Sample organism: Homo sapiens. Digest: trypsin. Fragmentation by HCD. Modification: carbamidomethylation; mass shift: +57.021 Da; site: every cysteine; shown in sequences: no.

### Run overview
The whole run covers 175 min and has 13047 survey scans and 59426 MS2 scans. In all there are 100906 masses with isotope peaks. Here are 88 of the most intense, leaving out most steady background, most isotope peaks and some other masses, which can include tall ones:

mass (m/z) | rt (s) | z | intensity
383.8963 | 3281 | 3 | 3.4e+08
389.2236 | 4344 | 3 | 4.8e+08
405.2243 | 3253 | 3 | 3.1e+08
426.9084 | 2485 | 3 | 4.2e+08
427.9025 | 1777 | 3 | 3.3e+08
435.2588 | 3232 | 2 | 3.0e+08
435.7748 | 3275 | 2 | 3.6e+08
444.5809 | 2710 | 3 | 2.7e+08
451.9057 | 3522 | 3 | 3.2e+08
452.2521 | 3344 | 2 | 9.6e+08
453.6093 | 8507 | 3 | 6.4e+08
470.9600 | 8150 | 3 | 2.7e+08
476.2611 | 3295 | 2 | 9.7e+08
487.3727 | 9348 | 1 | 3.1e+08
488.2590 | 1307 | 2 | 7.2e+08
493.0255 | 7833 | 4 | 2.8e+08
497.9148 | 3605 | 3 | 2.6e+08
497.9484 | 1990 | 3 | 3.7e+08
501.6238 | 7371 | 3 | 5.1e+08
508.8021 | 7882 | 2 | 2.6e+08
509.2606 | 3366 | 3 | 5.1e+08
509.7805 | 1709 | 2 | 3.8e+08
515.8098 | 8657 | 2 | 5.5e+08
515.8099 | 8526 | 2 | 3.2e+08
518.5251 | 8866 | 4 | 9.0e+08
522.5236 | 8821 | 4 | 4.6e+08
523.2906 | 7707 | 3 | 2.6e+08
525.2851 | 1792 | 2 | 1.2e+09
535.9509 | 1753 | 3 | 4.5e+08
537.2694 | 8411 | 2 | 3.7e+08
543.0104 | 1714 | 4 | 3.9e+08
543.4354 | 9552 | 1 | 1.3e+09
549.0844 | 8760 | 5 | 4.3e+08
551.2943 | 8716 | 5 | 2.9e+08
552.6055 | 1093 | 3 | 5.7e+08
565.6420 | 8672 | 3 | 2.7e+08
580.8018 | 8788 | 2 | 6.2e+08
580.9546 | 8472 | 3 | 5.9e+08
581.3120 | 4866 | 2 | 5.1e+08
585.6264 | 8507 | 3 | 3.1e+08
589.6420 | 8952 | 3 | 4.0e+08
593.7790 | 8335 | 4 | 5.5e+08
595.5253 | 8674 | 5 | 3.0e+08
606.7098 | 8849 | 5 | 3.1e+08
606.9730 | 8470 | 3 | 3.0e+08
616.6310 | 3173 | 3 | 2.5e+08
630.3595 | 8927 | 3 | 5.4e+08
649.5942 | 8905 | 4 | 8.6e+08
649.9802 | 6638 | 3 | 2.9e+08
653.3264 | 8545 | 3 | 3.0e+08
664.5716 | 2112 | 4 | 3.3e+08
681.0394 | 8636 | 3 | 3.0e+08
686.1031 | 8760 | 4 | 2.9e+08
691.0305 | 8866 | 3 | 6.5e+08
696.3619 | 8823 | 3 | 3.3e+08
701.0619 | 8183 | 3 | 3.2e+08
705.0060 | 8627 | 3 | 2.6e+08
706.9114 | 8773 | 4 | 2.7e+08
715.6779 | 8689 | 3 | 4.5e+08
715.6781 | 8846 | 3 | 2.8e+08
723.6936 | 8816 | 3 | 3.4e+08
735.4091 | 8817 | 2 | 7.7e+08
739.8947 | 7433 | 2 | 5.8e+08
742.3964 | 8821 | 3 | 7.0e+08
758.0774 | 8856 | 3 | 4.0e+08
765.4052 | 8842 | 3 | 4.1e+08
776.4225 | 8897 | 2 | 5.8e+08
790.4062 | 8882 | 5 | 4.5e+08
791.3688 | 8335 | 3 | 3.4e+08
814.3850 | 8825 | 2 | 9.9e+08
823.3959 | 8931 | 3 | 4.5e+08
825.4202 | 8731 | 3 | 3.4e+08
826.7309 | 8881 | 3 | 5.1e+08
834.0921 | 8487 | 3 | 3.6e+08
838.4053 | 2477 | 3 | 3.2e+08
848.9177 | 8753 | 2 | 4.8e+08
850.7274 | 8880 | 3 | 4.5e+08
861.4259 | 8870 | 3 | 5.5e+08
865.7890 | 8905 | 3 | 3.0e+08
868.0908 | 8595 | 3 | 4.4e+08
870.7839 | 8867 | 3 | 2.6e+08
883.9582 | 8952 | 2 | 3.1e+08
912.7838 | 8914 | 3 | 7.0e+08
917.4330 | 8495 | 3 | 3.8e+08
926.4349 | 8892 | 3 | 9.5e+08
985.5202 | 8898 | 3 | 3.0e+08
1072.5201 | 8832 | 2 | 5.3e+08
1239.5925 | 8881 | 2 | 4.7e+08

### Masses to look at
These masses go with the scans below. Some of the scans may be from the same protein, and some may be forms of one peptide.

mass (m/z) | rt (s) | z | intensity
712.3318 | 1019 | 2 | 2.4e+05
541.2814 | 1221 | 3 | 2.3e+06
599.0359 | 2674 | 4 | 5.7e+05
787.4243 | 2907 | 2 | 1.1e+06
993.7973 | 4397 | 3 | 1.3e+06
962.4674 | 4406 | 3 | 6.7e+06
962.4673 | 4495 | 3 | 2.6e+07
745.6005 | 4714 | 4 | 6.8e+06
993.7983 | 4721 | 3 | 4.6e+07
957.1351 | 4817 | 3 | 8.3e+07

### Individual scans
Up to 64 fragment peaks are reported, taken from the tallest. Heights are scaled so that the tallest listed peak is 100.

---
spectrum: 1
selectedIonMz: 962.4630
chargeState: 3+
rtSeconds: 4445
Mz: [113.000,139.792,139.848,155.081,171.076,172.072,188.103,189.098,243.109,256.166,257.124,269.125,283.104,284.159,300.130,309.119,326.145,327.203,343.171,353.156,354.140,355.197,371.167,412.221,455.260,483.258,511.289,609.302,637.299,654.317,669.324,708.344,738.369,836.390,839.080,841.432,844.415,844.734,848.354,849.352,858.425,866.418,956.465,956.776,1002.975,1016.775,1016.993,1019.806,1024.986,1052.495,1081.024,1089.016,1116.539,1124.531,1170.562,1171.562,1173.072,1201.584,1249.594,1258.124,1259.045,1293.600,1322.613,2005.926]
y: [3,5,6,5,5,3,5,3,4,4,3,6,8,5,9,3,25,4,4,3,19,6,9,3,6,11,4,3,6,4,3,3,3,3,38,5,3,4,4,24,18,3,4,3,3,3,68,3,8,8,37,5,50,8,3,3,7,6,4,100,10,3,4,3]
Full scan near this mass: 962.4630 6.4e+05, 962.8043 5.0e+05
Peaks accounted for: 155.081 -> internal-GP | 171.076 -> internal-P[Oxidation]G | 172.072 -> internal-NG | 243.109 -> b3 | 283.104 -> b4-NH3 | 284.159 -> y3-NH3 | 300.130 -> b4 | 343.171 -> a5 | 353.156 -> b5-H2O | 354.140 -> b5-NH3 | 355.197 -> internal-AP[Oxidation]GI | 371.167 -> b5 | 412.221 -> internal-P[Oxidation]GIAG | 483.258 -> internal-P[Oxidation]GIAGA | 511.289 -> y5 | 637.299 -> b8-NH3 | 654.317 -> b8 | 738.369 -> y8 | 836.390 -> b11-NH3 | 858.425 -> y19^2+ | 956.465 -> parent-H2O^3+ | 956.776 -> parent-NH3^3+ | 1016.993 -> y22^2+ | 1052.495 -> y23^2+ | 1081.024 -> y24^2+ | 1116.539 -> y25^2+ | 1170.562 -> b14 | 1171.562 -> b14 M+1 | 1173.072 -> y26^2+ | 1201.584 -> y27^2+ | 1249.594 -> y28-NH3^2+ | 1258.124 -> y28^2+ | 1322.613 -> b16-H2O
Best match: GANGAP[Oxidation]GIAGAP[Oxidation]GFP[Oxidation]GARGPSGPQGP[Oxidation]GGPP[Oxidation]GPK
Estimated confidence: long shot

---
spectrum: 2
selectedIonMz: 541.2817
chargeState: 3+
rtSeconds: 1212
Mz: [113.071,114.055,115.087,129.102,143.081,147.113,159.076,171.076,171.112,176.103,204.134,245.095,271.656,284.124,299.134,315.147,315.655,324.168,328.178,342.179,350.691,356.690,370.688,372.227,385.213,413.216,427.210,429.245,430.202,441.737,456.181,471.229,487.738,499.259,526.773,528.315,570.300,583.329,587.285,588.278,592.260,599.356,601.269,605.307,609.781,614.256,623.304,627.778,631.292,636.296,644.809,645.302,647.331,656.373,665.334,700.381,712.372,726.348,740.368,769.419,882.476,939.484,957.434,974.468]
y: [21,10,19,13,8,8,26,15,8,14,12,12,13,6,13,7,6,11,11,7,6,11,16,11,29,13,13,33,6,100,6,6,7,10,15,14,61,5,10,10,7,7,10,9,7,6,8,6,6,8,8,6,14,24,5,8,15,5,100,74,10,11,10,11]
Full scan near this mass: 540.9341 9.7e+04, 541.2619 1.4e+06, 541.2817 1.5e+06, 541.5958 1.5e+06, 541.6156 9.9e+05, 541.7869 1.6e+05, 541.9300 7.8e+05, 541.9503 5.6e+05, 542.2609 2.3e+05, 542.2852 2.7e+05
Peaks accounted for: 129.102 -> y1-H2O | 143.081 -> internal-P[Oxidation]G-CO | 147.113 -> y1 | 171.076 -> internal-P[Oxidation]G | 171.112 -> internal-AV | 204.134 -> y2 | 284.124 -> internal-P[Oxidation]GP[Oxidation] | 342.179 -> b7^2+ | 370.688 -> b8^2+ | 372.227 -> y4 | 385.213 -> y9^2+ | 427.210 -> b9^2+ | 429.245 -> y5 | 441.737 -> y10^2+ | 471.229 -> b5 | 526.773 -> y12^2+ | 528.315 -> y6 | 570.300 -> b6 | 599.356 -> y7 | 656.373 -> y8 | 665.334 -> b7-H2O | 712.372 -> a8 | 740.368 -> b8 | 769.419 -> y9 | 882.476 -> y10 | 939.484 -> y11
Best match: AGERGVP[Oxidation]GP[Oxidation]P[Oxidation]GAVGPAGK
Estimated confidence: very likely

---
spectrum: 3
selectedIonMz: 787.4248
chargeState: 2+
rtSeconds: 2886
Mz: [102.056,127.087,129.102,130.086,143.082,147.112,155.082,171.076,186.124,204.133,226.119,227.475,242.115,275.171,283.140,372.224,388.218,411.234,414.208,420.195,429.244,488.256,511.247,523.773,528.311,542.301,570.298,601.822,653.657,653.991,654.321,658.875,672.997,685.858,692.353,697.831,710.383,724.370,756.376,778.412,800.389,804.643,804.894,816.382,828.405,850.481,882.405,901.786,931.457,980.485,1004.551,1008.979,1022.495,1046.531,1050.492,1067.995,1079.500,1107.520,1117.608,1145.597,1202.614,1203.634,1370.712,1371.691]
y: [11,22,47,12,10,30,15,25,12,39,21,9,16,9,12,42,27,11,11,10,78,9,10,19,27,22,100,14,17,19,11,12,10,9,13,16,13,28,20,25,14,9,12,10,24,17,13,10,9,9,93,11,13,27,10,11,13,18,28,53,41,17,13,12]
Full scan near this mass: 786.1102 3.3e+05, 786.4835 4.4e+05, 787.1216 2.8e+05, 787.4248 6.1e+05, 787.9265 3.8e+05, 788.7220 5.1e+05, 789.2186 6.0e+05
Relative to scan 2, the neutral mass is about 47.99 Da lighter. Recurring here: scan 2's b6, y1, y2, y4, y5 and y6.
Peaks accounted for: 102.056 -> immonium E | 127.087 -> internal-PG-CO | 129.102 -> y1-H2O | 130.086 -> y1-NH3 | 147.112 -> y1 | 155.082 -> internal-PG | 186.124 -> y2-H2O | 204.133 -> y2 | 226.119 -> internal-PGA | 275.171 -> y3 | 283.140 -> internal-GPAG | 372.224 -> y4 | 414.208 -> b4 | 429.244 -> y5 | 488.256 -> b11^2+ | 523.773 -> b12^2+ | 528.311 -> y6 | 542.301 -> a6 | 570.298 -> b6 | 601.822 -> b14^2+ | 658.875 -> y15^2+ | 685.858 -> b16^2+ | 724.370 -> b8 | 778.412 -> parent-H2O^2+ | 850.481 -> y10 | 1004.551 -> y12 | 1046.531 -> b12 | 1117.608 -> a13 | 1145.597 -> b13 | 1202.614 -> b14 | 1370.712 -> b16
Best match: AGERGVPGPPGAVGPAGK
Estimated confidence: near certain

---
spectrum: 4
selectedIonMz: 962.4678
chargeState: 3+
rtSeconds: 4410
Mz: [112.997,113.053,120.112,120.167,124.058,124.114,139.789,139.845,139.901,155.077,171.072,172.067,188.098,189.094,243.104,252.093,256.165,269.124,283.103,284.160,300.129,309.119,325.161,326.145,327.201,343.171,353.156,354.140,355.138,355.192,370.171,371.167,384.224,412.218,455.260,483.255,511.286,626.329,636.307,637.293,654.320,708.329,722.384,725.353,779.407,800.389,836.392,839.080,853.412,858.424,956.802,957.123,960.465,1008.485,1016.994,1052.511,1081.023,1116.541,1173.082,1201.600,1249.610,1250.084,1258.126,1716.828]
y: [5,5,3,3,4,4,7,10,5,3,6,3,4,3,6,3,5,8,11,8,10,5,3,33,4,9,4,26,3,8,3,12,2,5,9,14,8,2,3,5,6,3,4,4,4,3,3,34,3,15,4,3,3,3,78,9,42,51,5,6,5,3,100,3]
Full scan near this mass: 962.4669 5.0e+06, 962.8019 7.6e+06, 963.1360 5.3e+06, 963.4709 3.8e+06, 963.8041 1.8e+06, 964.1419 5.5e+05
Peaks accounted for: 269.124 -> internal-GPGG | 283.103 -> b4-NH3 | 284.160 -> y3-NH3 | 300.129 -> b4 | 343.171 -> a5 | 353.156 -> b5-H2O | 354.140 -> b5-NH3 | 371.167 -> b5 | 412.218 -> internal-P[Oxidation]GIAG | 483.255 -> internal-P[Oxidation]GIAGA | 511.286 -> y5 | 636.307 -> b8-H2O | 637.293 -> b8-NH3 | 654.320 -> b8 | 708.329 -> b9-NH3 | 722.384 -> y8 | 725.353 -> b9 | 779.407 -> y9 | 836.392 -> b11-NH3 | 853.412 -> b11 | 858.424 -> y19^2+ | 960.465 -> y21^2+ | 1008.485 -> y22-NH3^2+ | 1016.994 -> y22^2+ | 1052.511 -> y23^2+ | 1081.023 -> y24^2+ | 1116.541 -> y25^2+ | 1173.082 -> y26^2+ | 1201.600 -> y27^2+ | 1249.610 -> y28-NH3^2+ | 1258.126 -> y28^2+
Best match: GANGAP[Oxidation]GIAGAP[Oxidation]GFP[Oxidation]GARGPSGP[Oxidation]QGPGGPP[Oxidation]GPK
Estimated confidence: long shot
Not ruled out: GANGAP[Oxidation]GIAGAP[Oxidation]GFP[Oxidation]GARGP[Oxidation]SGPQGPGGPP[Oxidation]GPK, long shot
Same sequence; the site is what is uncertain.

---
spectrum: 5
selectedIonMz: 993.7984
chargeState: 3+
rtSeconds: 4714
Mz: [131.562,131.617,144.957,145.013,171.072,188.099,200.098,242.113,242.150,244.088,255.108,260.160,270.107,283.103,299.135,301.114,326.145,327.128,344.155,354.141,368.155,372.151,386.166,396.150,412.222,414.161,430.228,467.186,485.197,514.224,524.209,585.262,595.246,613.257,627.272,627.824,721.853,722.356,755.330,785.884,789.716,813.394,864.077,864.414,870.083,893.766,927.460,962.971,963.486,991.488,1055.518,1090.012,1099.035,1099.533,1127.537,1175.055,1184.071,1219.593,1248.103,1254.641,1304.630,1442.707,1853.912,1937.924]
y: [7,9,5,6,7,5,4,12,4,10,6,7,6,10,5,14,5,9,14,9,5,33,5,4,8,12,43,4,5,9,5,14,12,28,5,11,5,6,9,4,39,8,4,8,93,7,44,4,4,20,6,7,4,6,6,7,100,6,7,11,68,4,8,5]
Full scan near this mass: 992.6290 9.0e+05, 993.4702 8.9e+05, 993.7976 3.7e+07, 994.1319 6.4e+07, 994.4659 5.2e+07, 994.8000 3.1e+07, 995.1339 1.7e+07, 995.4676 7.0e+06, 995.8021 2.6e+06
Peaks accounted for: 242.113 -> internal-GAP[Oxidation] | 242.150 -> y2-H2O | 260.160 -> y2 | 283.103 -> b4-H2O | 299.135 -> internal-GAP[Oxidation]G | 301.114 -> b4 | 344.155 -> a5 | 354.141 -> b5-H2O | 372.151 -> b5 | 386.166 -> internal-P[Oxidation]GSQ | 430.228 -> y4 | 467.186 -> b6-H2O | 485.197 -> b6 | 514.224 -> internal-P[Oxidation]GSQGA | 524.209 -> b7-H2O | 585.262 -> a8 | 595.246 -> b8-H2O | 613.257 -> b8 | 627.824 -> y13^2+ | 721.853 -> y15^2+ | 722.356 -> y15^2+ M+1 | 785.884 -> y16^2+ | 927.460 -> y19^2+ | 962.971 -> y20^2+ | 991.488 -> y21^2+ | 1055.518 -> y22^2+ | 1099.035 -> y23^2+ | 1099.533 -> y23^2+ M+1 | 1127.537 -> y24^2+ | 1175.055 -> y25-H2O^2+ | 1184.071 -> y25^2+ | 1219.593 -> y26^2+ | 1248.103 -> y27^2+ | 1254.641 -> y13 | 1304.630 -> y28^2+ | 1442.707 -> y15 | 1853.912 -> y19
Best match: GDAGAP[Oxidation]GAP[Oxidation]GSQGAP[Oxidation]GLQGMP[Oxidation]GERGAAGLP[Oxidation]GP[Oxidation]K
Estimated confidence: likely

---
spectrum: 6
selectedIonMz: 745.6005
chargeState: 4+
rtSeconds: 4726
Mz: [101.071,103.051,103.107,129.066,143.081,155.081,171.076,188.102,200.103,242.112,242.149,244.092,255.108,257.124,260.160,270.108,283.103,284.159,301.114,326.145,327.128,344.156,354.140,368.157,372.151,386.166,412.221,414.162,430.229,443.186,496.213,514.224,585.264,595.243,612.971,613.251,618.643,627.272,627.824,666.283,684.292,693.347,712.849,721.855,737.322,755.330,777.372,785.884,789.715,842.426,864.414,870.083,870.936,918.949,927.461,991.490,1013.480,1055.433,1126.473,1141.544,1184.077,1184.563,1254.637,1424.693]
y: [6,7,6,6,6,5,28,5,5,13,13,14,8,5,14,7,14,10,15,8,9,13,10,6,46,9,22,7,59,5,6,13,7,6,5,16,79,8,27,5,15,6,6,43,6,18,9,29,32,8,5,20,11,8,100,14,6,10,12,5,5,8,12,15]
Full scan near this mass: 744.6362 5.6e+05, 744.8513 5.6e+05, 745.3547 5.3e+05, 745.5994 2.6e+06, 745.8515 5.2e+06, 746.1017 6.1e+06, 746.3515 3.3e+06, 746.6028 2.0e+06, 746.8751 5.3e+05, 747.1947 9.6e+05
Peaks accounted for: 101.071 -> immonium Q | 129.066 -> internal-AG | 143.081 -> internal-AA | 171.076 -> internal-P[Oxidation]G | 200.103 -> internal-AGA | 242.112 -> internal-GAP[Oxidation] | 242.149 -> y2-H2O | 244.092 -> b3 | 257.124 -> internal-QGA | 260.160 -> y2 | 283.103 -> b4-H2O | 284.159 -> internal-P[Oxidation]GL | 301.114 -> b4 | 344.156 -> a5 | 354.140 -> b5-H2O | 372.151 -> b5 | 386.166 -> internal-P[Oxidation]GSQ | 412.221 -> y4-H2O | 430.229 -> y4 | 443.186 -> internal-P[Oxidation]GSQG | 514.224 -> internal-P[Oxidation]GSQGA | 585.264 -> a8 | 595.243 -> b8-H2O | 613.251 -> b8 | 618.643 -> y19^3+ | 627.824 -> y13^2+ | 693.347 -> y14^2+ | 712.849 -> y15-H2O^2+ | 721.855 -> y15^2+ | 777.372 -> y16-NH3^2+ | 785.884 -> y16^2+ | 789.715 -> y25^3+ | 842.426 -> y17^2+ | 870.083 -> y28^3+ | 870.936 -> y18^2+ | 918.949 -> y19-NH3^2+ | 927.461 -> y19^2+ | 991.490 -> y21^2+ | 1055.433 -> b13 | 1126.473 -> b14 | 1184.077 -> y25^2+ | 1254.637 -> y13 | 1424.693 -> y15-H2O
Best match: GDAGAP[Oxidation]GAP[Oxidation]GSQGAP[Oxidation]GLQGMP[Oxidation]GERGAAGLP[Oxidation]GP[Oxidation]K
Estimated confidence: toss-up

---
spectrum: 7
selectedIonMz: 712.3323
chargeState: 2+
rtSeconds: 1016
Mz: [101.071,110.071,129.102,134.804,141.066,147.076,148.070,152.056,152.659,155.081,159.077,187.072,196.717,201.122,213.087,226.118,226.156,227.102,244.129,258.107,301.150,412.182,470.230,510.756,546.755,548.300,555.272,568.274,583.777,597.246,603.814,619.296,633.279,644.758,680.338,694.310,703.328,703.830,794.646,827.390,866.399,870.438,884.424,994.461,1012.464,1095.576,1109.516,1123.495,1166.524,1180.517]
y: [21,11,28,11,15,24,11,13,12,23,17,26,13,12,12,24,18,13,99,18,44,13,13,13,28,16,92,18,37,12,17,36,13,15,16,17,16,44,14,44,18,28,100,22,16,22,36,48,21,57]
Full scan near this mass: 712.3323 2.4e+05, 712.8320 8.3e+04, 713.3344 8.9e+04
Peaks accounted for: 101.071 -> immonium Q | 147.076 -> y1 | 155.081 -> internal-GP | 159.077 -> a2 | 187.072 -> b2 | 226.118 -> y2-H2O | 227.102 -> y2-NH3 | 244.129 -> y2 | 258.107 -> b3 | 301.150 -> y3 | 412.182 -> b5 | 546.755 -> y11-NH3^2+ | 555.272 -> y11^2+ | 583.777 -> y12^2+ | 619.296 -> y13^2+ | 694.310 -> b8 | 703.328 -> parent-H2O^2+ | 703.830 -> parent-NH3^2+ | 827.390 -> y8 | 866.399 -> y9-H2O | 884.424 -> y9 | 994.461 -> b11 | 1012.464 -> y10 | 1109.516 -> y11 | 1123.495 -> b12 | 1180.517 -> b13
Best match: GEAGPQGPRGSEGPQ
Estimated confidence: near certain

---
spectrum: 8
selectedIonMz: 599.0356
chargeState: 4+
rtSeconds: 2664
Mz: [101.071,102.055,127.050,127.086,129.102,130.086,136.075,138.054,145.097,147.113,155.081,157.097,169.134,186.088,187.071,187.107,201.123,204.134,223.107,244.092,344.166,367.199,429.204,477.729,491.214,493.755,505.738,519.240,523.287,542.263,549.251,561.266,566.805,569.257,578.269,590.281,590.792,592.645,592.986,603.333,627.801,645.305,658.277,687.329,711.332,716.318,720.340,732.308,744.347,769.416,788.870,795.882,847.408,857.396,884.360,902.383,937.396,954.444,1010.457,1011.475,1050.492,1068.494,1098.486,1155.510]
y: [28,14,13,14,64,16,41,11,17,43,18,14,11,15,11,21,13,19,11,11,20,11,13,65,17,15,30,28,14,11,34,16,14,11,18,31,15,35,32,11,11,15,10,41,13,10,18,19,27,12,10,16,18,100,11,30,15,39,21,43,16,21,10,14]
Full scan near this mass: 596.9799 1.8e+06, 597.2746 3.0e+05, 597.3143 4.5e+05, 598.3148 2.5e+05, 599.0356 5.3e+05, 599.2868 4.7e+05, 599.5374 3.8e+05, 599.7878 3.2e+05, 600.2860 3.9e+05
Peaks accounted for: 101.071 -> immonium Q | 102.055 -> immonium E | 127.086 -> internal-GP-CO | 129.102 -> y1-H2O | 130.086 -> y1-NH3 | 147.113 -> y1 | 155.081 -> internal-GP | 157.097 -> internal-VG | 186.088 -> internal-QG | 187.071 -> internal-GE | 187.107 -> y2-NH3 | 204.134 -> y2 | 344.166 -> y7^2+ | 429.204 -> y9^2+ | 477.729 -> y10^2+ | 491.214 -> b11-H2O^2+ | 519.240 -> y5 | 561.266 -> y12-H2O^2+ | 578.269 -> b13^2+ | 590.281 -> y6 | 627.801 -> b14^2+ | 687.329 -> y7 | 711.332 -> b16-H2O^2+ | 716.318 -> b8 | 720.340 -> b16^2+ | 744.347 -> y8 | 857.396 -> y9 | 954.444 -> y10 | 1011.475 -> y11 | 1155.510 -> b13
Best match: GDTGAKGEP[Oxidation]GP[Oxidation]VGVQGPP[Oxidation]GPAGEEGK
Estimated confidence: likely

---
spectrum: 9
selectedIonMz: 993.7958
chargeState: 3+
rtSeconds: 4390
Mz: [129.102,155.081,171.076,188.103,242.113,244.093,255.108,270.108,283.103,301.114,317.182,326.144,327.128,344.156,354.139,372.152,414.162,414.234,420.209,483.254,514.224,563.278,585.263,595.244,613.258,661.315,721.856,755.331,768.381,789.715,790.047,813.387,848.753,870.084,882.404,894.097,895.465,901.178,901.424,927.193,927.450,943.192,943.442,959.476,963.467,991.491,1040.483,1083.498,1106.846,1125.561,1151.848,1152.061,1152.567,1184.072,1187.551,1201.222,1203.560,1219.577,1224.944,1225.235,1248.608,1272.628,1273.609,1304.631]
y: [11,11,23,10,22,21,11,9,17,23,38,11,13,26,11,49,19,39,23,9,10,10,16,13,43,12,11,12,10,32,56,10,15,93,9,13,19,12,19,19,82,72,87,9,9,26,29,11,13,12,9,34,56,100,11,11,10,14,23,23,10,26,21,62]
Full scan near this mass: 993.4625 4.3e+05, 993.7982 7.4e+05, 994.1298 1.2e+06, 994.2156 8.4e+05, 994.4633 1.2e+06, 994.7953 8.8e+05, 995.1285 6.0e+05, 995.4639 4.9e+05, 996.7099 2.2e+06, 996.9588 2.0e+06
Peaks accounted for: 129.102 -> y1-H2O | 242.113 -> internal-GAP[Oxidation] | 244.093 -> b3 | 283.103 -> b4-H2O | 301.114 -> b4 | 344.156 -> a5 | 354.139 -> b5-H2O | 372.152 -> b5 | 414.234 -> y4 | 514.224 -> internal-P[Oxidation]GSQGA | 585.263 -> a8 | 595.244 -> b8-H2O | 613.258 -> b8 | 721.856 -> y15^2+ | 991.491 -> y21^2+ | 1184.072 -> y25^2+ | 1272.628 -> y28-CH4SO^2+ | 1304.631 -> y28^2+
Best match: GDAGAP[Oxidation]GAP[Oxidation]GSQGAP[Oxidation]GLQGM[Oxidation]P[Oxidation]GERGAAGLP[Oxidation]GPK
Estimated confidence: long shot
Not ruled out: GDAGAP[Oxidation]GAP[Oxidation]GSQGAP[Oxidation]GLQGM[Oxidation]P[Oxidation]GERGAAGLPGP[Oxidation]K, long shot
Same sequence; the site is what is uncertain.

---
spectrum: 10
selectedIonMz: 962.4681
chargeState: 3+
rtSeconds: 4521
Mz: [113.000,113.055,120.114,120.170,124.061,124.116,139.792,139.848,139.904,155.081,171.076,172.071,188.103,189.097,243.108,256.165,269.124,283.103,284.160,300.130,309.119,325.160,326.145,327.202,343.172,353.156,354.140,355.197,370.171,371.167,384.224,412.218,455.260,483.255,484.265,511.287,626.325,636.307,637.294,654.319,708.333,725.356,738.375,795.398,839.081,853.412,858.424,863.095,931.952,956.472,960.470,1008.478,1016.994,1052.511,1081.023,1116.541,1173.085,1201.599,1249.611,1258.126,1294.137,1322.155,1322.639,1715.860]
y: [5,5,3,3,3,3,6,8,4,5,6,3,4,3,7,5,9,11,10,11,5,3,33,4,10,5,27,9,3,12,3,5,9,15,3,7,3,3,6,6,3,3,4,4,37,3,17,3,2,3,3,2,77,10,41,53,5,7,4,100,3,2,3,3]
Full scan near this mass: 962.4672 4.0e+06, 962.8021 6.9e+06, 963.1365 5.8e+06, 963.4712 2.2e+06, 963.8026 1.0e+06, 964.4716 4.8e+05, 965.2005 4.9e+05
Peaks accounted for: 155.081 -> internal-GP | 171.076 -> internal-P[Oxidation]G | 172.071 -> internal-NG | 243.108 -> b3 | 283.103 -> b4-NH3 | 284.160 -> y3-NH3 | 300.130 -> b4 | 343.172 -> a5 | 353.156 -> b5-H2O | 354.140 -> b5-NH3 | 355.197 -> internal-AP[Oxidation]GI | 370.171 -> internal-SGPQ | 371.167 -> b5 | 412.218 -> internal-P[Oxidation]GIAG | 483.255 -> internal-P[Oxidation]GIAGA | 511.287 -> y5 | 626.325 -> a8 | 636.307 -> b8-H2O | 637.294 -> b8-NH3 | 654.319 -> b8 | 708.333 -> b9-NH3 | 725.356 -> b9 | 738.375 -> y8 | 795.398 -> y9 | 853.412 -> b11 | 858.424 -> y19^2+ | 931.952 -> y20^2+ | 956.472 -> parent-H2O^3+ | 960.470 -> y21^2+ | 1008.478 -> y22-NH3^2+ | 1016.994 -> y22^2+ | 1052.511 -> y23^2+ | 1081.023 -> y24^2+ | 1116.541 -> y25^2+ | 1173.085 -> y26^2+ | 1201.599 -> y27^2+ | 1249.611 -> y28-NH3^2+ | 1258.126 -> y28^2+ | 1322.155 -> y30^2+
Best match: GANGAP[Oxidation]GIAGAP[Oxidation]GFP[Oxidation]GARGPSGPQGP[Oxidation]GGPP[Oxidation]GPK
Estimated confidence: long shot

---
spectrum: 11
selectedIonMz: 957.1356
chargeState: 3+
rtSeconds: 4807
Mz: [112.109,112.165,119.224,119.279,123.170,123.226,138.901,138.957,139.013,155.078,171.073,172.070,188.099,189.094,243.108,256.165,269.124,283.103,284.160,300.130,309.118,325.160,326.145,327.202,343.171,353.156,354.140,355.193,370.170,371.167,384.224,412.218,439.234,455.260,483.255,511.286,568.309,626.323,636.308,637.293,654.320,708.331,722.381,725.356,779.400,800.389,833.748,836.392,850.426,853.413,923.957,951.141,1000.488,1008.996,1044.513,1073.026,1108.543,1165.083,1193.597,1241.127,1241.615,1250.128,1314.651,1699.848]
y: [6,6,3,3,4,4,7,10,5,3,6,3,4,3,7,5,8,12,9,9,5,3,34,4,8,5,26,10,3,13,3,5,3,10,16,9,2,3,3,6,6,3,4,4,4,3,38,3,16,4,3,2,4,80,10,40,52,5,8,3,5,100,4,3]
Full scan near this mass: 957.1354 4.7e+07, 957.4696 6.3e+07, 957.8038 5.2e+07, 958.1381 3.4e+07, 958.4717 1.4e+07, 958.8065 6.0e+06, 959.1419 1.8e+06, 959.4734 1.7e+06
Peaks accounted for: 172.070 -> internal-NG | 243.108 -> b3 | 269.124 -> internal-GPGG | 283.103 -> b4-NH3 | 284.160 -> y3-NH3 | 300.130 -> b4 | 343.171 -> a5 | 353.156 -> b5-H2O | 354.140 -> b5-NH3 | 370.170 -> internal-SGPQ | 371.167 -> b5 | 412.218 -> internal-P[Oxidation]GIAG | 483.255 -> internal-P[Oxidation]GIAGA | 511.286 -> y5 | 568.309 -> y6 | 626.323 -> a8 | 636.308 -> b8-H2O | 637.293 -> b8-NH3 | 654.320 -> b8 | 708.331 -> b9-NH3 | 722.381 -> y8 | 725.356 -> b9 | 779.400 -> y9 | 836.392 -> b11-NH3 | 850.426 -> y19^2+ | 853.413 -> b11 | 923.957 -> y20^2+ | 951.141 -> parent-H2O^3+ | 1000.488 -> y22-NH3^2+ | 1008.996 -> y22^2+ | 1044.513 -> y23^2+ | 1073.026 -> y24^2+ | 1108.543 -> y25^2+ | 1165.083 -> y26^2+ | 1193.597 -> y27^2+ | 1241.615 -> y28-NH3^2+ | 1250.128 -> y28^2+ | 1699.848 -> y19
Best match: GANGAP[Oxidation]GIAGAP[Oxidation]GFP[Oxidation]GARGPSGPQGPGGPP[Oxidation]GPK
Estimated confidence: long shot

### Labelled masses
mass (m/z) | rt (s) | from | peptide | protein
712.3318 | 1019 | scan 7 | GEAGPQGPRGSEGPQ | COL1A1
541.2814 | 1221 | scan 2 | AGERGVP[Oxidation]GP[Oxidation]P[Oxidation]GAVGPAGK | COL1A1
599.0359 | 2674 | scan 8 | GDTGAKGEP[Oxidation]GP[Oxidation]VGVQGPP[Oxidation]GPAGEEGK (uncertain) | COL1A1, if the peptide is right
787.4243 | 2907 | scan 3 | AGERGVPGPPGAVGPAGK | COL1A1
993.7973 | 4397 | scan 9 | GDAGAP[Oxidation]GAP[Oxidation]GSQGAP[Oxidation]GLQGM[Oxidation]P[Oxidation]GERGAAGLP[Oxidation]GPK (only a guess) | COL1A1, if the peptide is right
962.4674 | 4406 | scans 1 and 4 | GANGAP[Oxidation]GIAGAP[Oxidation]GFP[Oxidation]GARGPSGPQGP[Oxidation]GGPP[Oxidation]GPK (only a guess) | COL1A1, if the peptide is right
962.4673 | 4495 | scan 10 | GANGAP[Oxidation]GIAGAP[Oxidation]GFP[Oxidation]GARGPSGPQGP[Oxidation]GGPP[Oxidation]GPK (only a guess) | COL1A1, if the peptide is right
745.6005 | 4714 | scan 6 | GDAGAP[Oxidation]GAP[Oxidation]GSQGAP[Oxidation]GLQGMP[Oxidation]GERGAAGLP[Oxidation]GP[Oxidation]K (only a guess) | COL1A1, if the peptide is right
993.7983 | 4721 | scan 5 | GDAGAP[Oxidation]GAP[Oxidation]GSQGAP[Oxidation]GLQGMP[Oxidation]GERGAAGLP[Oxidation]GP[Oxidation]K (uncertain) | COL1A1, if the peptide is right
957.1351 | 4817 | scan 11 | GANGAP[Oxidation]GIAGAP[Oxidation]GFP[Oxidation]GARGPSGPQGPGGPP[Oxidation]GPK (only a guess) | COL1A1, if the peptide is right

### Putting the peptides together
- Scans 2, 3 and 7: 2 peptides of Collagen alpha-1(I) chain (COL1A1, P02452). These scans cover residues 353-367 and 595-612 of its 1464 residues. Scans 1, 4, 5, 6, 8, 9, 10 and 11 may belong here too.